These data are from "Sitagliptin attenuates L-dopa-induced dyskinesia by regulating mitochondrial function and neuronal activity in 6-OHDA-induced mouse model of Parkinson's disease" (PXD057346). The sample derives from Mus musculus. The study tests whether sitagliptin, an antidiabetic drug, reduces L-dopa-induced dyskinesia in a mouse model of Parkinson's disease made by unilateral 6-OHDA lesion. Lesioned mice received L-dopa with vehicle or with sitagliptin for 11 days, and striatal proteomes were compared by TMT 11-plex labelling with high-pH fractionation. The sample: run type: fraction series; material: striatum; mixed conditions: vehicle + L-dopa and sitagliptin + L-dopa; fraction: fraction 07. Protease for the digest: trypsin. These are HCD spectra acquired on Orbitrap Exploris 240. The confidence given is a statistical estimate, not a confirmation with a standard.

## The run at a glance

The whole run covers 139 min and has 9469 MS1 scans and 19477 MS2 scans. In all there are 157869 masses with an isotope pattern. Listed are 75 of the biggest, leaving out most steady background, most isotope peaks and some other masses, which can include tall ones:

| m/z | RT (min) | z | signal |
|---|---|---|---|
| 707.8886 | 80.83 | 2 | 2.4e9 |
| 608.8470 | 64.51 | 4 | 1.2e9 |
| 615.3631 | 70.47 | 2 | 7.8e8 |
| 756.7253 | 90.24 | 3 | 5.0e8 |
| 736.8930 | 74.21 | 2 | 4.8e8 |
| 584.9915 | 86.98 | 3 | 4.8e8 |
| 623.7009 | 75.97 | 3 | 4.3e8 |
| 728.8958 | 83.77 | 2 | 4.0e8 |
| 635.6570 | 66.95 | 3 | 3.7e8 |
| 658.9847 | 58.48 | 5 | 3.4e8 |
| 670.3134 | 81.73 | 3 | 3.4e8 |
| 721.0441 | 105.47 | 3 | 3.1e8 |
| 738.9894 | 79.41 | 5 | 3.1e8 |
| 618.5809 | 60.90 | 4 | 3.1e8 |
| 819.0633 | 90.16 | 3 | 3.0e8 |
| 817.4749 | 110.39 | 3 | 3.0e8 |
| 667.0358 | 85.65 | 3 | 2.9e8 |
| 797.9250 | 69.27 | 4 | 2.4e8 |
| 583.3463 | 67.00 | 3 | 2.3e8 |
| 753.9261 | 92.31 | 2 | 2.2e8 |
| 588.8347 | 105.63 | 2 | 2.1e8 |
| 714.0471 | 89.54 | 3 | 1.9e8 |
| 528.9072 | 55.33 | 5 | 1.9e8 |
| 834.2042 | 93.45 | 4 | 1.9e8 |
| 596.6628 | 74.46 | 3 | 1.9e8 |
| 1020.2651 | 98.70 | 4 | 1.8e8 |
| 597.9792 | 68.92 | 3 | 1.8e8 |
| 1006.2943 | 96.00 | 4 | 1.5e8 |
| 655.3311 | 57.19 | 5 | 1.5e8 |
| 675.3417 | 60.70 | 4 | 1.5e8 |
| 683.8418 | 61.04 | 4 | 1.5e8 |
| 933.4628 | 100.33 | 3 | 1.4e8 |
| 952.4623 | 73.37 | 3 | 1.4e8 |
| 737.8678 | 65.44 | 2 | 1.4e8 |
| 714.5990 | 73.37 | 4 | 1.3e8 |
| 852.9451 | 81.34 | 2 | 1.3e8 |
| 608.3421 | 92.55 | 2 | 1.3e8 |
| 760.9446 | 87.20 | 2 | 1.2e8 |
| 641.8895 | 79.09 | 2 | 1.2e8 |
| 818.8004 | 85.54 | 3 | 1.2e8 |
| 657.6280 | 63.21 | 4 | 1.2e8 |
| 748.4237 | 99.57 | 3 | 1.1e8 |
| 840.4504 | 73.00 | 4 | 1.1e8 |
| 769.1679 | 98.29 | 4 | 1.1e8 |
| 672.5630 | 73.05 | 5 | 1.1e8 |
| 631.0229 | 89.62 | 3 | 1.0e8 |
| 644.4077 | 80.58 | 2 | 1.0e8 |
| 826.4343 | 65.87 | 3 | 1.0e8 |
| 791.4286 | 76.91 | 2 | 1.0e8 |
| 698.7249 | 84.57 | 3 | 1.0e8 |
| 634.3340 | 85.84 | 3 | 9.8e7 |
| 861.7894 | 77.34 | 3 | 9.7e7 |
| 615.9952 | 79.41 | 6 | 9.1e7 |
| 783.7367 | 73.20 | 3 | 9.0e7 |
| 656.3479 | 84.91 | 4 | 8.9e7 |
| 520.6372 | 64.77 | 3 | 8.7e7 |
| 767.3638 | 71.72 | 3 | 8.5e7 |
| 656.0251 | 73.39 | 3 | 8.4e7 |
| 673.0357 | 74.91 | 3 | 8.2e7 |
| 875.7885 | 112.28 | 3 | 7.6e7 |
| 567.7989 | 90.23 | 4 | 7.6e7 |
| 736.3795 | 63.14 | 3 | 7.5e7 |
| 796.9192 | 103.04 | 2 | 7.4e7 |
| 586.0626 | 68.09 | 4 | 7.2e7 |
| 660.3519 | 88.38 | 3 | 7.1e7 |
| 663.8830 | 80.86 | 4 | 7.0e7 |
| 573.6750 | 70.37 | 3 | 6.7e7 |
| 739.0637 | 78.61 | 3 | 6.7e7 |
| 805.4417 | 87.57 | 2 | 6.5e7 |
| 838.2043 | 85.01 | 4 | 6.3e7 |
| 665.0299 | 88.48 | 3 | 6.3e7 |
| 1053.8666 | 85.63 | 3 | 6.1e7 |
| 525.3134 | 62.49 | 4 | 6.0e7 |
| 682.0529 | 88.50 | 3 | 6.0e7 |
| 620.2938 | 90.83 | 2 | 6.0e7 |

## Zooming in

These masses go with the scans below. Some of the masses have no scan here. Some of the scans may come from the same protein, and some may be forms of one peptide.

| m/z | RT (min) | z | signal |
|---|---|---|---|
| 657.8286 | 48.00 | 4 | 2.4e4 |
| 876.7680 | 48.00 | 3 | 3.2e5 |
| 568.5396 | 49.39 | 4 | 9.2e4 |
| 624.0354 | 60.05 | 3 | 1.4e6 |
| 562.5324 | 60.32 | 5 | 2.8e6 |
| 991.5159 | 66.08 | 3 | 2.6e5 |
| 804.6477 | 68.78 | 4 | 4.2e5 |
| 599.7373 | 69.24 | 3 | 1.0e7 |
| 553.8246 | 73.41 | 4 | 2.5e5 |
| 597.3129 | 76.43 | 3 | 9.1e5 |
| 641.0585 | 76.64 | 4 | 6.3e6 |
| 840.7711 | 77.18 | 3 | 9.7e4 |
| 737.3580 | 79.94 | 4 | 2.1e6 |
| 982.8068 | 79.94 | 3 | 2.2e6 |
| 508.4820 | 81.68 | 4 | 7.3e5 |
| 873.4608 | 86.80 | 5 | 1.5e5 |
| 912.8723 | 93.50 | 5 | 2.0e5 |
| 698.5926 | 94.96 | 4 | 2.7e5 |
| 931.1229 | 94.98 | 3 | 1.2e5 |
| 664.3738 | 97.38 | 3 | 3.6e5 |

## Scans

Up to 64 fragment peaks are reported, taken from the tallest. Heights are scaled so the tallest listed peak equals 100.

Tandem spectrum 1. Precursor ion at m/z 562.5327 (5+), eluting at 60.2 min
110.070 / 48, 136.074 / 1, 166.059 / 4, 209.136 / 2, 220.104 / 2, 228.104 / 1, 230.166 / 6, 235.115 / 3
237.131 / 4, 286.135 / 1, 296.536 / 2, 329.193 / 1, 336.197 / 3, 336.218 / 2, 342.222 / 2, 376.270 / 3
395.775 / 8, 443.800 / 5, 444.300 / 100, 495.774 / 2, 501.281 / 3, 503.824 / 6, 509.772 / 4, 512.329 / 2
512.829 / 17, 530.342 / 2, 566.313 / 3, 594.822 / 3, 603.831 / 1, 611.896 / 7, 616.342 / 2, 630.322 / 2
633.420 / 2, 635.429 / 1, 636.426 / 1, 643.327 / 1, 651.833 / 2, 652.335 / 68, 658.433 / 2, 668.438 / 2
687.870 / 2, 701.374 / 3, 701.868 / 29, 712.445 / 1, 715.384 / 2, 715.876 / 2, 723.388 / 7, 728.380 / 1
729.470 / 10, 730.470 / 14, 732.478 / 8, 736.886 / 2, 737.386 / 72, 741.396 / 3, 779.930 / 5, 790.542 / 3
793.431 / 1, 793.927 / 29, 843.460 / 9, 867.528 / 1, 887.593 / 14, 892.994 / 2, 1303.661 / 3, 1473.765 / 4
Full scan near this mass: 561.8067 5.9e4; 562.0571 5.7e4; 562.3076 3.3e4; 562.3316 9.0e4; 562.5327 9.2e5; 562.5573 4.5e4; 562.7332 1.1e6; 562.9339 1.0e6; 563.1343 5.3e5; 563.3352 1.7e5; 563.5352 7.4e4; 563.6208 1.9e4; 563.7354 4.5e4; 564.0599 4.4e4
Match: (+229.16)-GVDRTPYLGDVAIVVHPGK(+229.16)K(+229.16)
Confidence: 99%
Runners-up: none in contention
From: Dihydropyrimidinase-related protein 5 (Dpysl5, Q9EQF6)
Annotation: Imm-H = 110.070; Imm-Y = 136.074; int(VH-CO) = 209.136; whole tag = 230.166; int(HP) = 235.115; int(VH) = 237.131; int(LGD) = 286.135; y4+++ = 296.536; b4++ = 329.193; int(VVH) = 336.197; y5+++ = 342.222; y1 = 376.270; y3++ = 395.775; y4++ = 444.300; b3 = 501.281; b7++ = 509.772; int(PGK(+229.16)) = 512.329; y5++ = 512.829; b8++ = 566.313; b9++ = 594.822; y7++ = 611.896; b10-H2O++ = 643.327; b10++ = 652.335; y8++ = 668.438; b11++ = 701.868; b12-H2O++ = 728.380; b12++ = 737.386; b5-NH3 = 741.396; y3 = 790.542; b13++ = 793.927; b14++ = 843.460; y4 = 887.593; b15++ = 892.994; b10 = 1303.661; b12 = 1473.765

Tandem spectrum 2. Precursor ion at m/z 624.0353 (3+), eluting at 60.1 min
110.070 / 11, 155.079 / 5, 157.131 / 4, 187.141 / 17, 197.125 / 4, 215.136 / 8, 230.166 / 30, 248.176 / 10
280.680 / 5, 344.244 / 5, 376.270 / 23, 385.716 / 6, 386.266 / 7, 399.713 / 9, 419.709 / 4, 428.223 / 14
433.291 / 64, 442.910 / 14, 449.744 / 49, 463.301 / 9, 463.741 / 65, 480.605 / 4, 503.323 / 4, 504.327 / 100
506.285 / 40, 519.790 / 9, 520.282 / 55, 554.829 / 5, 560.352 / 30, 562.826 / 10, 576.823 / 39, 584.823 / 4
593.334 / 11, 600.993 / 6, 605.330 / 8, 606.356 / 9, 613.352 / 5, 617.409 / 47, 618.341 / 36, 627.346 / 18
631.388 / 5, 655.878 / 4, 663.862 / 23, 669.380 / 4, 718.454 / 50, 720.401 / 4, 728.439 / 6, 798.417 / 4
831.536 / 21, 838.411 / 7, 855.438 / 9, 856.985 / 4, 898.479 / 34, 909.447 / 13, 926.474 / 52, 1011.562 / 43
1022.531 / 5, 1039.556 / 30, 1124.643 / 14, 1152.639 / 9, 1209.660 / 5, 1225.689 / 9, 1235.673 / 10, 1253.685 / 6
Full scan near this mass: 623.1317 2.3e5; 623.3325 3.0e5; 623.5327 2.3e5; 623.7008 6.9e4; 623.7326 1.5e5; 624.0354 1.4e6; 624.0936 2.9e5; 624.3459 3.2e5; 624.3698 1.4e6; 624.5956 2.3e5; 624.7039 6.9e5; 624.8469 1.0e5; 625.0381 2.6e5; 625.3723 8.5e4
Match: (+229.16)-RPGEEGAILTLAGK(+229.16)
Confidence: 99%
Runners-up: none in contention
From: Mitochondrial import receptor subunit TOM40B (Tomm40l, Q9CZR3)
Annotation: int(PG) = 155.079; int(LT-CO) = 187.141; int(LT-H2O) = 197.125; int(LT) = 215.136; whole tag = 230.166; y1 = 376.270; b1 = 386.266; b5++ = 399.713; b6-NH3++ = 419.709; b6++ = 428.223; y2 = 433.291; b7++ = 463.741; y3 = 504.327; b8++ = 520.282; b9++ = 576.823; y4 = 617.409; b10-H2O++ = 618.341; b10++ = 627.346; b4 = 669.380; y5 = 718.454; b5 = 798.417; y6 = 831.536; b6-NH3 = 838.411; b6 = 855.438; a7 = 898.479; b7-NH3 = 909.447; b7 = 926.474; a8 = 1011.562; b8-NH3 = 1022.531; b8 = 1039.556; a9 = 1124.643; b9 = 1152.639; a10 = 1225.689; b10-H2O = 1235.673; b10 = 1253.685

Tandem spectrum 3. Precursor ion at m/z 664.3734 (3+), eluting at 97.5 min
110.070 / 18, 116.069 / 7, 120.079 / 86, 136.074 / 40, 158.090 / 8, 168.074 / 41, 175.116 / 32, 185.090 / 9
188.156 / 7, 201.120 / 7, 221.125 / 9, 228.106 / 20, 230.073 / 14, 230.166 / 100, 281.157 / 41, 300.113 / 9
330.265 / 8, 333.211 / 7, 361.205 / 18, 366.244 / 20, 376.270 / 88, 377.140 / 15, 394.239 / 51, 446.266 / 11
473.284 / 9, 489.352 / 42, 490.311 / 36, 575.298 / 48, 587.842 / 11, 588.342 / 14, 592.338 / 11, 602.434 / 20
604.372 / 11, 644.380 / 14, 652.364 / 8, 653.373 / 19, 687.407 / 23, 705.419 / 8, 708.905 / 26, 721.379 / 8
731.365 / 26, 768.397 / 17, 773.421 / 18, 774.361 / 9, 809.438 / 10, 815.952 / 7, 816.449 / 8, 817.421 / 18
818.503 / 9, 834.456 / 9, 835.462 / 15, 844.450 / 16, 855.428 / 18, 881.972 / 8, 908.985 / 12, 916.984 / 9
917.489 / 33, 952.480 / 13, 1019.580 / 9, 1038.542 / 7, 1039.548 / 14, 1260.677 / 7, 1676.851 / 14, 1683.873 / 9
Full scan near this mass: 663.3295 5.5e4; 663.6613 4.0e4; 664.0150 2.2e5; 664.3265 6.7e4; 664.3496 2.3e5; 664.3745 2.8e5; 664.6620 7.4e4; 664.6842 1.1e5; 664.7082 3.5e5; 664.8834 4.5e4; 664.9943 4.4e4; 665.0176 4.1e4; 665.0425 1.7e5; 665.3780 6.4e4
Match: (+229.16)-MVDLEK(+229.16)LEEALSR
Confidence: 99%
Runners-up: none in contention
From: Leucine zipper protein 1 (Luzp1, Q8R4U7)
Annotation: y1-NH3 = 158.090; y1 = 175.116; whole tag = 230.166; a1 = 333.211; b1 = 361.205; y4 = 446.266; b3 = 575.298; b6++ = 587.842; b6++ 13C = 588.342; b7++ = 644.380; y9++ = 652.364; b8++ = 708.905; b9++ = 773.421; y12++ = 815.952; y12++ 13C = 816.449; b5 = 817.421

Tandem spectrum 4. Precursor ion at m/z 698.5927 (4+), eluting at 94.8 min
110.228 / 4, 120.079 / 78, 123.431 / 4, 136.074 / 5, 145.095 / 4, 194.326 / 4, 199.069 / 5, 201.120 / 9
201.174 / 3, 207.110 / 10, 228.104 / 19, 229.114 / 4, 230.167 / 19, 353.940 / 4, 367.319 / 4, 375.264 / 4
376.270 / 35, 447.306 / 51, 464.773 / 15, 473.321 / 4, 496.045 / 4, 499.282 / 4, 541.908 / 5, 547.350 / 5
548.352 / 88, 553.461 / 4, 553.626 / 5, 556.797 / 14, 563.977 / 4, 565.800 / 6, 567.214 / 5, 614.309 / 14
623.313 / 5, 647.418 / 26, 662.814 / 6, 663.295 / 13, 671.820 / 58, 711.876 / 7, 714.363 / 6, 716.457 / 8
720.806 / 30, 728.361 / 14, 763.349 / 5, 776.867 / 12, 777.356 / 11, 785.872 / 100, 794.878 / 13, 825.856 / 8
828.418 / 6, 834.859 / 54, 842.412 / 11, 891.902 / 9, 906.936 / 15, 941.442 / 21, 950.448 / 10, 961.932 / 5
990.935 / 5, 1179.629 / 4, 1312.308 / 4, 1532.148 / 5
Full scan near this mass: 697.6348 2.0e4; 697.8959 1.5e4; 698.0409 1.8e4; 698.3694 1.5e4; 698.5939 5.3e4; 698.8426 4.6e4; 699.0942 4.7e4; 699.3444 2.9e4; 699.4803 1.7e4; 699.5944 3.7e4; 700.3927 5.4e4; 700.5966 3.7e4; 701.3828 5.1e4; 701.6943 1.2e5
Match: (+229.16)-EK(+229.16)PDS(+79.97)DDDLDIESFVTAK(+229.16)
Confidence: 98%
Runners-up: none in contention
From: Leucine zipper protein 1 (Luzp1, Q8R4U7)
Annotation: Imm-F = 120.079; int(VT) = 201.120; int(DL) = 229.114; whole tag = 230.167; y1 = 376.270; y2 = 447.306; b4++ = 464.773; b5-H3PO4++ = 499.282; y3 = 548.352; b6-H3PO4++ = 556.797; b7-H3PO4++ = 614.309; y4 = 647.418; b7++ = 663.295; b8-H3PO4++ = 671.820; b2 = 716.457; b8++ = 720.806; b9-H3PO4++ = 728.361; b10-H3PO4++ = 785.872; b10-H2O++ = 825.856; b10++ = 834.859; b11-H3PO4++ = 842.412; b12-H3PO4++ = 906.936; b13-H3PO4++ = 950.448

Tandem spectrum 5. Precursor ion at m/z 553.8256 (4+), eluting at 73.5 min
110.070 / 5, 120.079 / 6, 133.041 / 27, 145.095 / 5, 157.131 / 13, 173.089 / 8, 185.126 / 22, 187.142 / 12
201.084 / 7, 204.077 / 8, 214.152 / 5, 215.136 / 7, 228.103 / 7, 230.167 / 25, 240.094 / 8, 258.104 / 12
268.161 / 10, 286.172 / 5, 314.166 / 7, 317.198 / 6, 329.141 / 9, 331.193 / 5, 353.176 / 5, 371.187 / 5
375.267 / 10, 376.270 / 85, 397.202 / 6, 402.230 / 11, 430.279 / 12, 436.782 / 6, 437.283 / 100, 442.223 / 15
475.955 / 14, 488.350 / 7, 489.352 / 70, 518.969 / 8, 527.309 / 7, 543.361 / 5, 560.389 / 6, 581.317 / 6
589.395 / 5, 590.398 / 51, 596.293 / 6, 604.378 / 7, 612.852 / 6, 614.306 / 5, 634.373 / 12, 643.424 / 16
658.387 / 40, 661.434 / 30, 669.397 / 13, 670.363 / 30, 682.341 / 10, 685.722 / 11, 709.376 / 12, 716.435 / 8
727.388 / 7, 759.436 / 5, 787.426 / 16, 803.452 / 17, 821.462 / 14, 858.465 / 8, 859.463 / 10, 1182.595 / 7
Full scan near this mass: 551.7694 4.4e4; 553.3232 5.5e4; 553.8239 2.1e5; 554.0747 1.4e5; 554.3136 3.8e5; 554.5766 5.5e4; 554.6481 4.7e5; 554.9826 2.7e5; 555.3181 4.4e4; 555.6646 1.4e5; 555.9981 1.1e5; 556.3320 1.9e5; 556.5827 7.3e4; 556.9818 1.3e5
Match: (+229.16)-SILDEAPLRDIRDIK(+229.16)
Confidence: 99%
Runners-up: none in contention
From: Rab GTPase-binding effector protein 2 (Rabep2, Q91WG2)
Annotation: int(EA-CO) = 173.089; int(EA) = 201.084; whole tag = 230.167; b1 = 317.198; y1 = 376.270; b2 = 430.279; y5++ = 437.283; y10+++ = 475.955; y2 = 489.352; y11+++ = 518.969; b3 = 543.361; y3 = 604.378; b9++ = 612.852; b4 = 658.387; y9-NH3++ = 669.397; b10++ = 670.363; a5 = 759.436; b5 = 787.426; b6 = 858.465

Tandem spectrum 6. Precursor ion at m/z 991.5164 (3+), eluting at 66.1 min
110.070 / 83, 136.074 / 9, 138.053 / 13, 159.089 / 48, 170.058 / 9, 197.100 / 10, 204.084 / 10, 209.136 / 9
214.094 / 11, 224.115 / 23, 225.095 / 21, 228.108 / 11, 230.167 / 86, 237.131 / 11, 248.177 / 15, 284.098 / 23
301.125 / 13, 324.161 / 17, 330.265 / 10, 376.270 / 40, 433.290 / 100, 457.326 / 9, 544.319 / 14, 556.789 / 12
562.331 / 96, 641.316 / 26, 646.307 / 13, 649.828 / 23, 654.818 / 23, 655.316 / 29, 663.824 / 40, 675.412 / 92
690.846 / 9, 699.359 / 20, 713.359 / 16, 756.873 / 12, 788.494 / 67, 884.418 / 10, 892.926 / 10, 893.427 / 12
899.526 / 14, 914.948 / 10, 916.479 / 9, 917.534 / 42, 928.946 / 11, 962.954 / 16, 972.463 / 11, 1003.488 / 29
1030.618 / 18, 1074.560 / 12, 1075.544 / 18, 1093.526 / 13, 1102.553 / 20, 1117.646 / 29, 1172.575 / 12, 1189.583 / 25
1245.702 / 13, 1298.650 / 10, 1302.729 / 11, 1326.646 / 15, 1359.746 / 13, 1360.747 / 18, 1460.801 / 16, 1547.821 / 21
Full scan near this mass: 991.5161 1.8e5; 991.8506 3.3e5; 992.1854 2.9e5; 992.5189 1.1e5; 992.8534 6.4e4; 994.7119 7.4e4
Match: WNTEDK(+229.16)VSHVSTGGGASLELLEGK(+229.16)
Confidence: 99%
Runners-up: none in contention
From: Phosphoglycerate kinase 1 (Pgk1, P09411)
Annotation: Imm-H = 110.070; Imm-W = 159.089; int(SH-CO) = 197.100; int(HV-CO) = 209.136; int(SH) = 225.095; whole tag = 230.167; int(HV) = 237.131; b2-NH3 = 284.098; b2 = 301.125; int(VSH) = 324.161; y1 = 376.270; y2 = 433.290; int(K(+229.16)V) = 457.326; y3-H2O = 544.319; y3 = 562.331; b9-H2O++ = 654.818; b9-NH3++ = 655.316; b9++ = 663.824; y4 = 675.412; b10++ = 713.359; b11++ = 756.873; y5 = 788.494; b15-NH3++ = 884.418; b15++ = 892.926; b15++ 13C = 893.427; y6-H2O = 899.526; y6 = 917.534; b17-H2O++ = 962.954; b6 = 1003.488; y7 = 1030.618; a7 = 1074.560; b7 = 1102.553; y8 = 1117.646; b8 = 1189.583; y10 = 1245.702; a9 = 1298.650; y11 = 1302.729; b9 = 1326.646; y12 = 1359.746; y12 13C = 1360.747; y13 = 1460.801; y14 = 1547.821

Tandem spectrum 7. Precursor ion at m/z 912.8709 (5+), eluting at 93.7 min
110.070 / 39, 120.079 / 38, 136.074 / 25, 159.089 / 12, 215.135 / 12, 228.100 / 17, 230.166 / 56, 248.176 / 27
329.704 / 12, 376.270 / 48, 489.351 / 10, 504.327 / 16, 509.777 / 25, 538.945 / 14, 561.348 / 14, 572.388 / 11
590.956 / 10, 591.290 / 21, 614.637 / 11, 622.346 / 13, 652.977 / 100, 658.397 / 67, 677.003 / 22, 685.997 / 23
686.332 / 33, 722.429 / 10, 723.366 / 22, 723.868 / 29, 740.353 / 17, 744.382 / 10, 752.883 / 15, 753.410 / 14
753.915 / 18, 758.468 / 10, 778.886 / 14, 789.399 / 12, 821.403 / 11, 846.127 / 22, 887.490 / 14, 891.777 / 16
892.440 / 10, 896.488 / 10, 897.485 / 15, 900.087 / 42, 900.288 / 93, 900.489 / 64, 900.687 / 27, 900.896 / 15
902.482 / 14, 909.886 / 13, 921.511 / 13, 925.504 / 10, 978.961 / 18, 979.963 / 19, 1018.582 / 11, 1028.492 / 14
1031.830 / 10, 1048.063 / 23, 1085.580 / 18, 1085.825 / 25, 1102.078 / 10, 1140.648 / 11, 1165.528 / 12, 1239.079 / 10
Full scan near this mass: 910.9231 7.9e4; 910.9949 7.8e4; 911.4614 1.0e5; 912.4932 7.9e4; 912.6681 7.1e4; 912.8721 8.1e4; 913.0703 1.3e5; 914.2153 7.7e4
Match: (+229.16)-GGK(+229.16)VVNDDC(+57.02)THEADVYIESGIIQQVGRELM(+15.99)IPGGAK(+229.16) at M+1
Confidence: 90%
Runners-up: none in contention
From: Dihydropyrimidinase-related protein 5 (Dpysl5, Q9EQF6)
Annotation: Imm-H = 110.070; Imm-Y = 136.074; whole tag = 230.166; y5++ = 329.704; y1 = 376.270; y3 = 504.327; y4 = 561.348; b12+++ = 590.956; b12+++ 13C = 591.290; b13+++ = 614.637; b8++ = 622.346; b14+++ = 652.977; y5 = 658.397; b15+++ = 685.997; b15+++ 13C = 686.332; b16+++ = 740.353; b10++ = 752.883; y15++ = 921.511; b14++ = 978.961; b15++ = 1028.492

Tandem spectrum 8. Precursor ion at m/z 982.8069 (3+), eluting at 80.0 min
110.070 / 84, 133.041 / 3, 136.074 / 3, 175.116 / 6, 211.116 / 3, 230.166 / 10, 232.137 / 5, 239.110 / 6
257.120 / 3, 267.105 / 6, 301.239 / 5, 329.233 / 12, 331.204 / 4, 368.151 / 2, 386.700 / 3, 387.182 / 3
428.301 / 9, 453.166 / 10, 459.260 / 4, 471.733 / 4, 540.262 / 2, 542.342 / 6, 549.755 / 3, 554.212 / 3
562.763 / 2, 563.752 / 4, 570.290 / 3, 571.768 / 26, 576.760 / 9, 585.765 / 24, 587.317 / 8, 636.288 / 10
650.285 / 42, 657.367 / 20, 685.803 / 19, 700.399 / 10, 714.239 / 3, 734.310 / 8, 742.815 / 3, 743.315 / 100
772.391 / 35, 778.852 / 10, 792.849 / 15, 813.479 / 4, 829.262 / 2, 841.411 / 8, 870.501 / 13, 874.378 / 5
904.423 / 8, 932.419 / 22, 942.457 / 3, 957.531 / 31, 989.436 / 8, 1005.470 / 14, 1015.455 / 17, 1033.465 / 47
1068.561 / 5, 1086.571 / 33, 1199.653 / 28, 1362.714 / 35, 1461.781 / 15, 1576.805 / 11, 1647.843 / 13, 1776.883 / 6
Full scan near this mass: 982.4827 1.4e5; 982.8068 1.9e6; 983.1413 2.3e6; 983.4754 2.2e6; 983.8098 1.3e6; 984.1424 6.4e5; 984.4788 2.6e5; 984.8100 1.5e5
Match: (+229.16)-VVNDDC(+57.02)THEADVYIESGIIQQVGR
Confidence: 99%
Runners-up: none in contention
From: Dihydropyrimidinase-related protein 5 (Dpysl5, Q9EQF6)
Annotation: Imm-H = 110.070; Imm-C(cam) = 133.041; Imm-Y = 136.074; y1 = 175.116; int(TH-CO) = 211.116; whole tag = 230.166; y2 = 232.137; int(TH) = 239.110; int(QQ) = 257.120; int(HE) = 267.105; a1 = 301.239; b1 = 329.233; y3 = 331.204; int(THE) = 368.151; int(IESG) = 387.182; b2 = 428.301; int(HEAD) = 453.166; y4 = 459.260; b3 = 542.342; y5-NH3 = 570.290; b8-H2O++ = 576.760; b8++ = 585.765; y5 = 587.317; b9++ = 650.285; b4 = 657.367; b10++ = 685.803; y6 = 700.399; b11-H2O++ = 734.310; b11++ = 743.315; b5 = 772.391; b12++ = 792.849; y7 = 813.479; y8 = 870.501; b13++ = 874.378; a6 = 904.423; b6 = 932.419; y9 = 957.531; a7 = 1005.470; b7-H2O = 1015.455; b7 = 1033.465; y10-H2O = 1068.561; y10 = 1086.571; y11 = 1199.653; y12 = 1362.714; y13 = 1461.781; y14 = 1576.805; y15 = 1647.843; y16 = 1776.883

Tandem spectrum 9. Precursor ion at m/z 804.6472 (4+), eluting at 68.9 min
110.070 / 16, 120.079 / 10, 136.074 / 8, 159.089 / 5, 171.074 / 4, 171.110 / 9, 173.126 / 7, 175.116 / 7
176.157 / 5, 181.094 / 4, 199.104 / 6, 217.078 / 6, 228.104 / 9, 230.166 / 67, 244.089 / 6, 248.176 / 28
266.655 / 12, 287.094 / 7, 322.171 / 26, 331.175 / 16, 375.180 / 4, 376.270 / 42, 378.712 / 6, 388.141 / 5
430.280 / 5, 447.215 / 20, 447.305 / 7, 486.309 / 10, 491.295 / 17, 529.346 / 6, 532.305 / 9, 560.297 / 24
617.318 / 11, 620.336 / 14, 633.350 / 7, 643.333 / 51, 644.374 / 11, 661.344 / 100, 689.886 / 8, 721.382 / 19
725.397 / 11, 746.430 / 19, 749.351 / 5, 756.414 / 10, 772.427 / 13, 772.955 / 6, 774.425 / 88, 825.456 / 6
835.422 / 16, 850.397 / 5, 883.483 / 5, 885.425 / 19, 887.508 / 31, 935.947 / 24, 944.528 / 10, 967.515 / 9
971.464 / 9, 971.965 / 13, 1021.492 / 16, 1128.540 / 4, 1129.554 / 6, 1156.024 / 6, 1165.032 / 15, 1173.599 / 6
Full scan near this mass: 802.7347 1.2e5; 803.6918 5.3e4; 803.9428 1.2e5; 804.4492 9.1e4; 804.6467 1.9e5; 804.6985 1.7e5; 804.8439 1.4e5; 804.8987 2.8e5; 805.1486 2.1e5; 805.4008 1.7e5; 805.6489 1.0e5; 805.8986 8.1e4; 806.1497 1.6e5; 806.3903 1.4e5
Match: (+229.16)-GC(+57.02)ITIIGGGDTATC(+57.02)C(+57.02)AK(+229.16)WNTEDK(+229.16)
Confidence: 99%
Runners-up: none in contention
From: Phosphoglycerate kinase 1 (Pgk1, P09411)
Annotation: Imm-W = 159.089; int(IG) = 171.110; int(DT) = 217.078; whole tag = 230.166; int(GGGD) = 287.094; y1 = 376.270; b2 = 447.215; y2 = 491.295; a3 = 532.305; b3 = 560.297; y3 = 620.336; a4 = 633.350; b4-H2O = 643.333; b4 = 661.344; y7++ = 689.886; y4 = 721.382; y8++ = 725.397; a5 = 746.430; int(C(+57.02)C(+57.02)AK(+229.16)) = 749.351; b5-H2O = 756.414; b5 = 774.425; y5 = 835.422; y10++ = 885.425; b6 = 887.508; y11++ = 935.947; b7 = 944.528; y12++ = 971.464; y12++ 13C = 971.965; y6 = 1021.492; y17-H2O++ = 1156.024; y17++ = 1165.032; b10 = 1173.599

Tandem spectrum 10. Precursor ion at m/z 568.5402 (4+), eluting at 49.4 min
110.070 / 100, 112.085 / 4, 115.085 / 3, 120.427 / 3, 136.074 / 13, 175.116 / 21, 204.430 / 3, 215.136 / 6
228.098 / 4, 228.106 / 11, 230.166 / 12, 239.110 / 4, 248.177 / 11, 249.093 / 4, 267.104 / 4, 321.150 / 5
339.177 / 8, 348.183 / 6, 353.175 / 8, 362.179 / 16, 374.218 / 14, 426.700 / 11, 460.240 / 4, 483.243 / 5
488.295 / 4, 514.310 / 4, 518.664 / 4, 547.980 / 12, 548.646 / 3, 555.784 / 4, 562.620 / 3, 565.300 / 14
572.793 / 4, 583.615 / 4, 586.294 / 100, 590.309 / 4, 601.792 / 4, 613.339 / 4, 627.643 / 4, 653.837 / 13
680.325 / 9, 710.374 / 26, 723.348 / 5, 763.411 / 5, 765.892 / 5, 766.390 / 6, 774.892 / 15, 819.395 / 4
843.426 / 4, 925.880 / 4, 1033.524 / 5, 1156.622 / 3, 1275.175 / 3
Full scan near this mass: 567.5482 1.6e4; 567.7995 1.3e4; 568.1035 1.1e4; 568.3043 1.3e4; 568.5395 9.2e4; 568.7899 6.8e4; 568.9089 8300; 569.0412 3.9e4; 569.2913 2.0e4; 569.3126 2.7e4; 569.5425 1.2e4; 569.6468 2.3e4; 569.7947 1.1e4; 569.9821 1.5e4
Match: (+229.16)-GSPDHELQQTIRDNLYR
Confidence: 99%
Runners-up: none in contention
From: Membrane-associated guanylate kinase, WW and PDZ domain-containing protein 1 (Magi1, Q6RHR9)
Annotation: Imm-H = 110.070; Imm-R-NH3 = 112.085; Imm-Y = 136.074; y1 = 175.116; int(TI) = 215.136; whole tag = 230.166; int(HE-CO) = 239.110; int(HE-H2O) = 249.093; int(HE) = 267.104; y2-NH3 = 321.150; b5-H2O++ = 353.175; b5++ = 362.179; b2 = 374.218; b6++ = 426.700; b7++ = 483.243; y13+++ = 562.620; y4 = 565.300; b4 = 586.294; y10++ = 653.837; y5 = 680.325; y11++ = 710.374; b5 = 723.348; y12-H2O++ = 765.892; y12-NH3++ = 766.390; y12++ = 774.892; y6-NH3 = 819.395; y13++ = 843.426; y8-NH3 = 1033.524

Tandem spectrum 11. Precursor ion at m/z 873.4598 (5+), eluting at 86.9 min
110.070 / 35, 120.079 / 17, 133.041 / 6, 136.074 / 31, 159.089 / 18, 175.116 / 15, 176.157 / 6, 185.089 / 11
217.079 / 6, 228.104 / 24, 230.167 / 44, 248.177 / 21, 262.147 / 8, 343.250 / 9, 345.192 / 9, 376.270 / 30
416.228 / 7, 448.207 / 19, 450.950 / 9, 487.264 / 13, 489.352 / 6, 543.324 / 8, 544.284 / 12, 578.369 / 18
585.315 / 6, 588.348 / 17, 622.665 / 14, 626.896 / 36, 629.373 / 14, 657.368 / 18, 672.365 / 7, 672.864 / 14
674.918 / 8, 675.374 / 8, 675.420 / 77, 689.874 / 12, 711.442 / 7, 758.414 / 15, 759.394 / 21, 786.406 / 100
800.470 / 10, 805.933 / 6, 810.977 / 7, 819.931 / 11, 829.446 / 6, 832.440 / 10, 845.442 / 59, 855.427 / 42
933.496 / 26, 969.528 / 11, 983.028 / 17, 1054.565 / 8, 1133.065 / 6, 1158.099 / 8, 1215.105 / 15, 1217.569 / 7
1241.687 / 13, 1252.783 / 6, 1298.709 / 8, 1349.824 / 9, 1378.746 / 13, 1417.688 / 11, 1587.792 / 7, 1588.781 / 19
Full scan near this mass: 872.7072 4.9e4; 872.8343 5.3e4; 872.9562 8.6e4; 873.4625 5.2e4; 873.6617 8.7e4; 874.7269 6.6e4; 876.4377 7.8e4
Match: (+229.16)-RISVDEALQHPYINVWYDPSEAEAPPPK(+229.16)IPDK(+229.16) at M+1
Confidence: 90%
Runners-up: none in contention
From: Mitogen-activated protein kinase 8 (Mapk8, Q91Y86)
Annotation: Imm-H = 110.070; Imm-Y = 136.074; Imm-W = 159.089; whole tag = 230.167; y1 = 376.270; y6++ = 578.369; y3 = 588.348; b14+++ = 622.665; y7++ = 626.896; y8++ = 675.420; b10++ = 689.874; b5 = 800.470; y11++ = 810.977; b12++ = 819.931; b14++ = 933.496; b15++ = 983.028; b18++ = 1215.105; b9 = 1241.687; y7 = 1252.783; y8 = 1349.824; b10 = 1378.746

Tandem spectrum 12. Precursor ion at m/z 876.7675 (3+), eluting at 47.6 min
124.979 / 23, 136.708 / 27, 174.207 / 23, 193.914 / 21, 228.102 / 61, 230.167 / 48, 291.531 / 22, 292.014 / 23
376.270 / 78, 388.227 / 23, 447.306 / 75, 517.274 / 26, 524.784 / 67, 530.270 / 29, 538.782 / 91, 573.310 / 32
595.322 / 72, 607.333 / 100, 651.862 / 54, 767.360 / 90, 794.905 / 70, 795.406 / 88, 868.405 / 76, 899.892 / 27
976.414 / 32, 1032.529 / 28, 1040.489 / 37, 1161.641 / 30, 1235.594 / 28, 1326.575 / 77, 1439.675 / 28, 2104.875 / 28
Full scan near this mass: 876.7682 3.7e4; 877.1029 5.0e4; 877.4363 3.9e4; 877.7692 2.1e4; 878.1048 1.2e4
Match: (+229.16)-ATSRGC(+57.02)ITIIGGGDTATC(+57.02)C(+57.02)AK(+229.16)
Confidence: 90%
Runners-up: none in contention
From: Phosphoglycerate kinase 1 (Pgk1, P09411)
Annotation: whole tag = 230.167; y1 = 376.270; y2 = 447.306; b8-NH3++ = 530.270; b8++ = 538.782; b9++ = 595.322; y3 = 607.333; b10++ = 651.862; y4 = 767.360; b14++ = 794.905; b14++ 13C = 795.406; y5 = 868.405; y7 = 1040.489; y11 = 1326.575

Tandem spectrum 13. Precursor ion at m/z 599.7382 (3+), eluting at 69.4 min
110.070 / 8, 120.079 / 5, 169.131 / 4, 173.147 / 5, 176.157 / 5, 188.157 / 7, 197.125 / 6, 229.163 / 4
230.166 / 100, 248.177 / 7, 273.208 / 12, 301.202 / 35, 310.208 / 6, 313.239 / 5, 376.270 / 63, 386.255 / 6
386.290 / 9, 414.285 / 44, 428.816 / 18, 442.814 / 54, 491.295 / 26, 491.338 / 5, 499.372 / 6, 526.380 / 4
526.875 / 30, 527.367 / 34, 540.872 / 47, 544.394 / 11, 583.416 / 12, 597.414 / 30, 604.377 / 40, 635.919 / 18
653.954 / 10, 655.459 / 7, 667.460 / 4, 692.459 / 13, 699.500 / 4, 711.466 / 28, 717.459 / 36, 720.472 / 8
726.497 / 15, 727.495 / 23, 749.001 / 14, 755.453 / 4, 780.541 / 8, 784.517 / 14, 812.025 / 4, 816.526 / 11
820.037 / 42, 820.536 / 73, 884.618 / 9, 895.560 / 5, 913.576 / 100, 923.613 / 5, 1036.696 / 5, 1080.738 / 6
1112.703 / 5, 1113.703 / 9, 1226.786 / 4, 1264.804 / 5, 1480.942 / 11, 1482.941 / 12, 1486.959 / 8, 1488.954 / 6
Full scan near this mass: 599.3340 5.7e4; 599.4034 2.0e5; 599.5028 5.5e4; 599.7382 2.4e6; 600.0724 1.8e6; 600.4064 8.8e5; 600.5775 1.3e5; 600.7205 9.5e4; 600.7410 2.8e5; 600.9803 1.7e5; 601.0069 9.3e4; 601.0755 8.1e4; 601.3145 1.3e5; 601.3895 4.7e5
Match: (+229.16)-AIIK(+229.16)PVIIDK(+229.16)
Confidence: 99%
Runners-up: none in contention
From: Leucine zipper protein 1 (Luzp1, Q8R4U7)
Annotation: int(PV-CO) = 169.131; int(PV) = 197.125; whole tag = 230.166; a1 = 273.208; b1 = 301.202; int(PVI) = 310.208; y1 = 376.270; a2 = 386.290; b2 = 414.285; b4++ = 442.814; y2 = 491.295; b5++ = 491.338; a3 = 499.372; b3 = 527.367; b6++ = 540.872; b7++ = 597.414; y3 = 604.377; y7++ = 635.919; b8++ = 653.954; int(IK(+229.16)PV) = 667.460; y8++ = 692.459; b9++ = 711.466; y4 = 717.459; y9++ = 749.001; y5 = 816.526; b4 = 884.618; y6-H2O = 895.560; y6 = 913.576; b6 = 1080.738

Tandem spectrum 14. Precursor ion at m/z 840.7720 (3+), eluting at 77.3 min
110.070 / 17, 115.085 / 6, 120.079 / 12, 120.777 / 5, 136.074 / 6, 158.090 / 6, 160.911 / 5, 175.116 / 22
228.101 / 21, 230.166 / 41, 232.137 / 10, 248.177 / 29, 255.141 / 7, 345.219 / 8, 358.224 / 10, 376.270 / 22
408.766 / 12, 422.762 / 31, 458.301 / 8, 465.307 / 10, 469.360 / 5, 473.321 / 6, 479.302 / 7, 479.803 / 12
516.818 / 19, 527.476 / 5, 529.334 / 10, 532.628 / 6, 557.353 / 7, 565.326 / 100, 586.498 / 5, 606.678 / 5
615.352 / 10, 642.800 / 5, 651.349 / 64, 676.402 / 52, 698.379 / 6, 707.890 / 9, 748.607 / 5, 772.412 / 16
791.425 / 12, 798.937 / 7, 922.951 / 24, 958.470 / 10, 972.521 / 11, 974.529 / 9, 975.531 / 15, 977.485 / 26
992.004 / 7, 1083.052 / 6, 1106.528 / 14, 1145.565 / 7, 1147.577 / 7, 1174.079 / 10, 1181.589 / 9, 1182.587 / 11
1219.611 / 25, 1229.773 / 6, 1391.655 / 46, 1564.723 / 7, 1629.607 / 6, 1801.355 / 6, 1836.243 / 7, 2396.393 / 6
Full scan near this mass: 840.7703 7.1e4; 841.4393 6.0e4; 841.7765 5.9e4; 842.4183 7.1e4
Match: (+229.16)-QK(+229.16)ELGN(+0.98)GDIEGEDAFLLGR
Confidence: 99%
Runners-up: none in contention
From: Leucine zipper protein 1 (Luzp1, Q8R4U7)
Annotation: Imm-F = 120.079; y1-NH3 = 158.090; y1 = 175.116; whole tag = 230.166; y2 = 232.137; y3 = 345.219; b1 = 358.224; b3++ = 422.762; y4 = 458.301; b4++ = 479.302; b6++ = 565.326; b8++ = 651.349; y6 = 676.402; b9++ = 707.890; b10++ = 772.412; y7 = 791.425; b13++ = 922.951; b14++ = 958.470; y9 = 977.485; y10 = 1106.528; y11 = 1219.611; y13 = 1391.655

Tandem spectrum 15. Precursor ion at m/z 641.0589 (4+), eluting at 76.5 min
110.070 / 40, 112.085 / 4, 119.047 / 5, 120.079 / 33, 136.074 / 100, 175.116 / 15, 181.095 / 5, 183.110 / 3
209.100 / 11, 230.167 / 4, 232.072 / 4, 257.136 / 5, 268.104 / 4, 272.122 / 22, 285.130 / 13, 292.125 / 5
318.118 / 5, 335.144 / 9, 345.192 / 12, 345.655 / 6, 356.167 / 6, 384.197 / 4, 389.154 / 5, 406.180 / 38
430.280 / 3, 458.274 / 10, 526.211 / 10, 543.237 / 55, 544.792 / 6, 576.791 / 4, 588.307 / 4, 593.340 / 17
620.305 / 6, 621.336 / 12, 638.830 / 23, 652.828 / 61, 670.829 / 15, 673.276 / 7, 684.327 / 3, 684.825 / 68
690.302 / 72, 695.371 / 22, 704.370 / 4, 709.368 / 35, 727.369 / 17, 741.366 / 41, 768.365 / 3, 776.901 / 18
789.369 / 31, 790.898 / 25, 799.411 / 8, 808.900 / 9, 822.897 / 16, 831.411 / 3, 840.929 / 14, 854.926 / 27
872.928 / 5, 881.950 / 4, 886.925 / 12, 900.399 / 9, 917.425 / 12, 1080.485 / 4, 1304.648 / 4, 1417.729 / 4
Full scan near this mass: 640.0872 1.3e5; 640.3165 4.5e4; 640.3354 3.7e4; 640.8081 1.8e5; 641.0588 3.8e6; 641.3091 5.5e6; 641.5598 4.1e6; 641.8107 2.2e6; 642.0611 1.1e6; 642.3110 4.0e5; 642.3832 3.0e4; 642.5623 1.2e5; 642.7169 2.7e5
Match: (+229.16)-DLYM(+15.99)LRDSELYQVFHAC(+57.02)R
Confidence: 99%
Runners-up: none in contention
From: Dihydropyrimidinase-related protein 5 (Dpysl5, Q9EQF6)
Annotation: Imm-H = 110.070; Imm-R-NH3 = 112.085; Imm-F = 120.079; Imm-Y = 136.074; y1 = 175.116; int(HA) = 209.100; whole tag = 230.167; int(AC(+57.02)) = 232.072; int(FH-CO) = 257.136; y4++ = 272.122; int(FH) = 285.130; int(YQ) = 292.125; y2-NH3 = 318.118; y2 = 335.144; b1 = 345.192; y5++ = 345.655; int(FHA) = 356.167; int(VFH) = 384.197; y3-NH3 = 389.154; y3 = 406.180; a2 = 430.280; b2 = 458.274; y4-NH3 = 526.211; y4 = 543.237; b7++ = 576.791; a3 = 593.340; b8++ = 620.305; b3 = 621.336; y5-NH3 = 673.276; b9++ = 684.825; y5 = 690.302; b4-CH4SO = 704.370; b10++ = 741.366; b4 = 768.365; y6 = 789.369; b11++ = 822.897; b12++ = 886.925; y7-NH3 = 900.399; y7 = 917.425; y8 = 1080.485; b9-CH4SO = 1304.648; b10-CH4SO = 1417.729

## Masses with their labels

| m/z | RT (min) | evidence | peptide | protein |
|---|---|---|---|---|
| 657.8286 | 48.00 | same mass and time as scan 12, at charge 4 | (+229.16)-ATSRGC(+57.02)ITIIGGGDTATC(+57.02)C(+57.02)AK(+229.16) | Pgk1 |
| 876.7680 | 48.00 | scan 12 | (+229.16)-ATSRGC(+57.02)ITIIGGGDTATC(+57.02)C(+57.02)AK(+229.16) | Pgk1 |
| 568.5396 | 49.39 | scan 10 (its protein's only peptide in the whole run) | (+229.16)-GSPDHELQQTIRDNLYR | Magi1 (rests on one peptide) |
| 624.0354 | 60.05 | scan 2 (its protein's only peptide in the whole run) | (+229.16)-RPGEEGAILTLAGK(+229.16) | Tomm40l (rests on one peptide) |
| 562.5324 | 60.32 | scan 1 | (+229.16)-GVDRTPYLGDVAIVVHPGK(+229.16)K(+229.16) | Dpysl5 |
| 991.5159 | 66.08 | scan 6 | WNTEDK(+229.16)VSHVSTGGGASLELLEGK(+229.16) | Pgk1 |
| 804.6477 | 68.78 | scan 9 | (+229.16)-GC(+57.02)ITIIGGGDTATC(+57.02)C(+57.02)AK(+229.16)WNTEDK(+229.16) | Pgk1 |
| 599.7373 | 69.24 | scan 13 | (+229.16)-AIIK(+229.16)PVIIDK(+229.16) | Luzp1 |
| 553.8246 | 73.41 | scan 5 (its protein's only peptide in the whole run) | (+229.16)-SILDEAPLRDIRDIK(+229.16) | Rabep2 (rests on one peptide) |
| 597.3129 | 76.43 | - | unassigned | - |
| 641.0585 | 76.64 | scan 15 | (+229.16)-DLYM(+15.99)LRDSELYQVFHAC(+57.02)R | Dpysl5 |
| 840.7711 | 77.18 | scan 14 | (+229.16)-QK(+229.16)ELGN(+0.98)GDIEGEDAFLLGR | Luzp1 |
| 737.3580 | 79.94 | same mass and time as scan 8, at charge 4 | (+229.16)-VVNDDC(+57.02)THEADVYIESGIIQQVGR | Dpysl5 |
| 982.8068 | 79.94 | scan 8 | (+229.16)-VVNDDC(+57.02)THEADVYIESGIIQQVGR | Dpysl5 |
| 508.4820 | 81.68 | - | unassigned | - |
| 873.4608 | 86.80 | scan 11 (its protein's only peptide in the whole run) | (+229.16)-RISVDEALQHPYINVWYDPSEAEAPPPK(+229.16)IPDK(+229.16) at M+1 | Mapk8 (rests on one peptide) |
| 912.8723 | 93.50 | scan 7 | (+229.16)-GGK(+229.16)VVNDDC(+57.02)THEADVYIESGIIQQVGRELM(+15.99)IPGGAK(+229.16) at M+1 | Dpysl5 |
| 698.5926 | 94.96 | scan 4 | (+229.16)-EK(+229.16)PDS(+79.97)DDDLDIESFVTAK(+229.16) | Luzp1 |
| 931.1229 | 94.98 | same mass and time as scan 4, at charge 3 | (+229.16)-EK(+229.16)PDS(+79.97)DDDLDIESFVTAK(+229.16) | Luzp1 |
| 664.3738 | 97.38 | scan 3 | (+229.16)-MVDLEK(+229.16)LEEALSR | Luzp1 |

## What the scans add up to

- Scans 1, 7, 8 and 15: 4 peptides of Dihydropyrimidinase-related protein 5 (Dpysl5, Q9EQF6). These scans cover residues 14-49, 165-182 and 486-505 of its 564 residues.
- Scans 3, 4, 13 and 14: 4 peptides of Leucine zipper protein 1 (Luzp1, Q8R4U7). These scans cover residues 117-129, 351-369, 656-673 and 755-764 of its 1068 residues.
- Scans 6, 9 and 12: 3 peptides of Phosphoglycerate kinase 1 (Pgk1, P09411). These scans cover residues 362-406 of its 417 residues.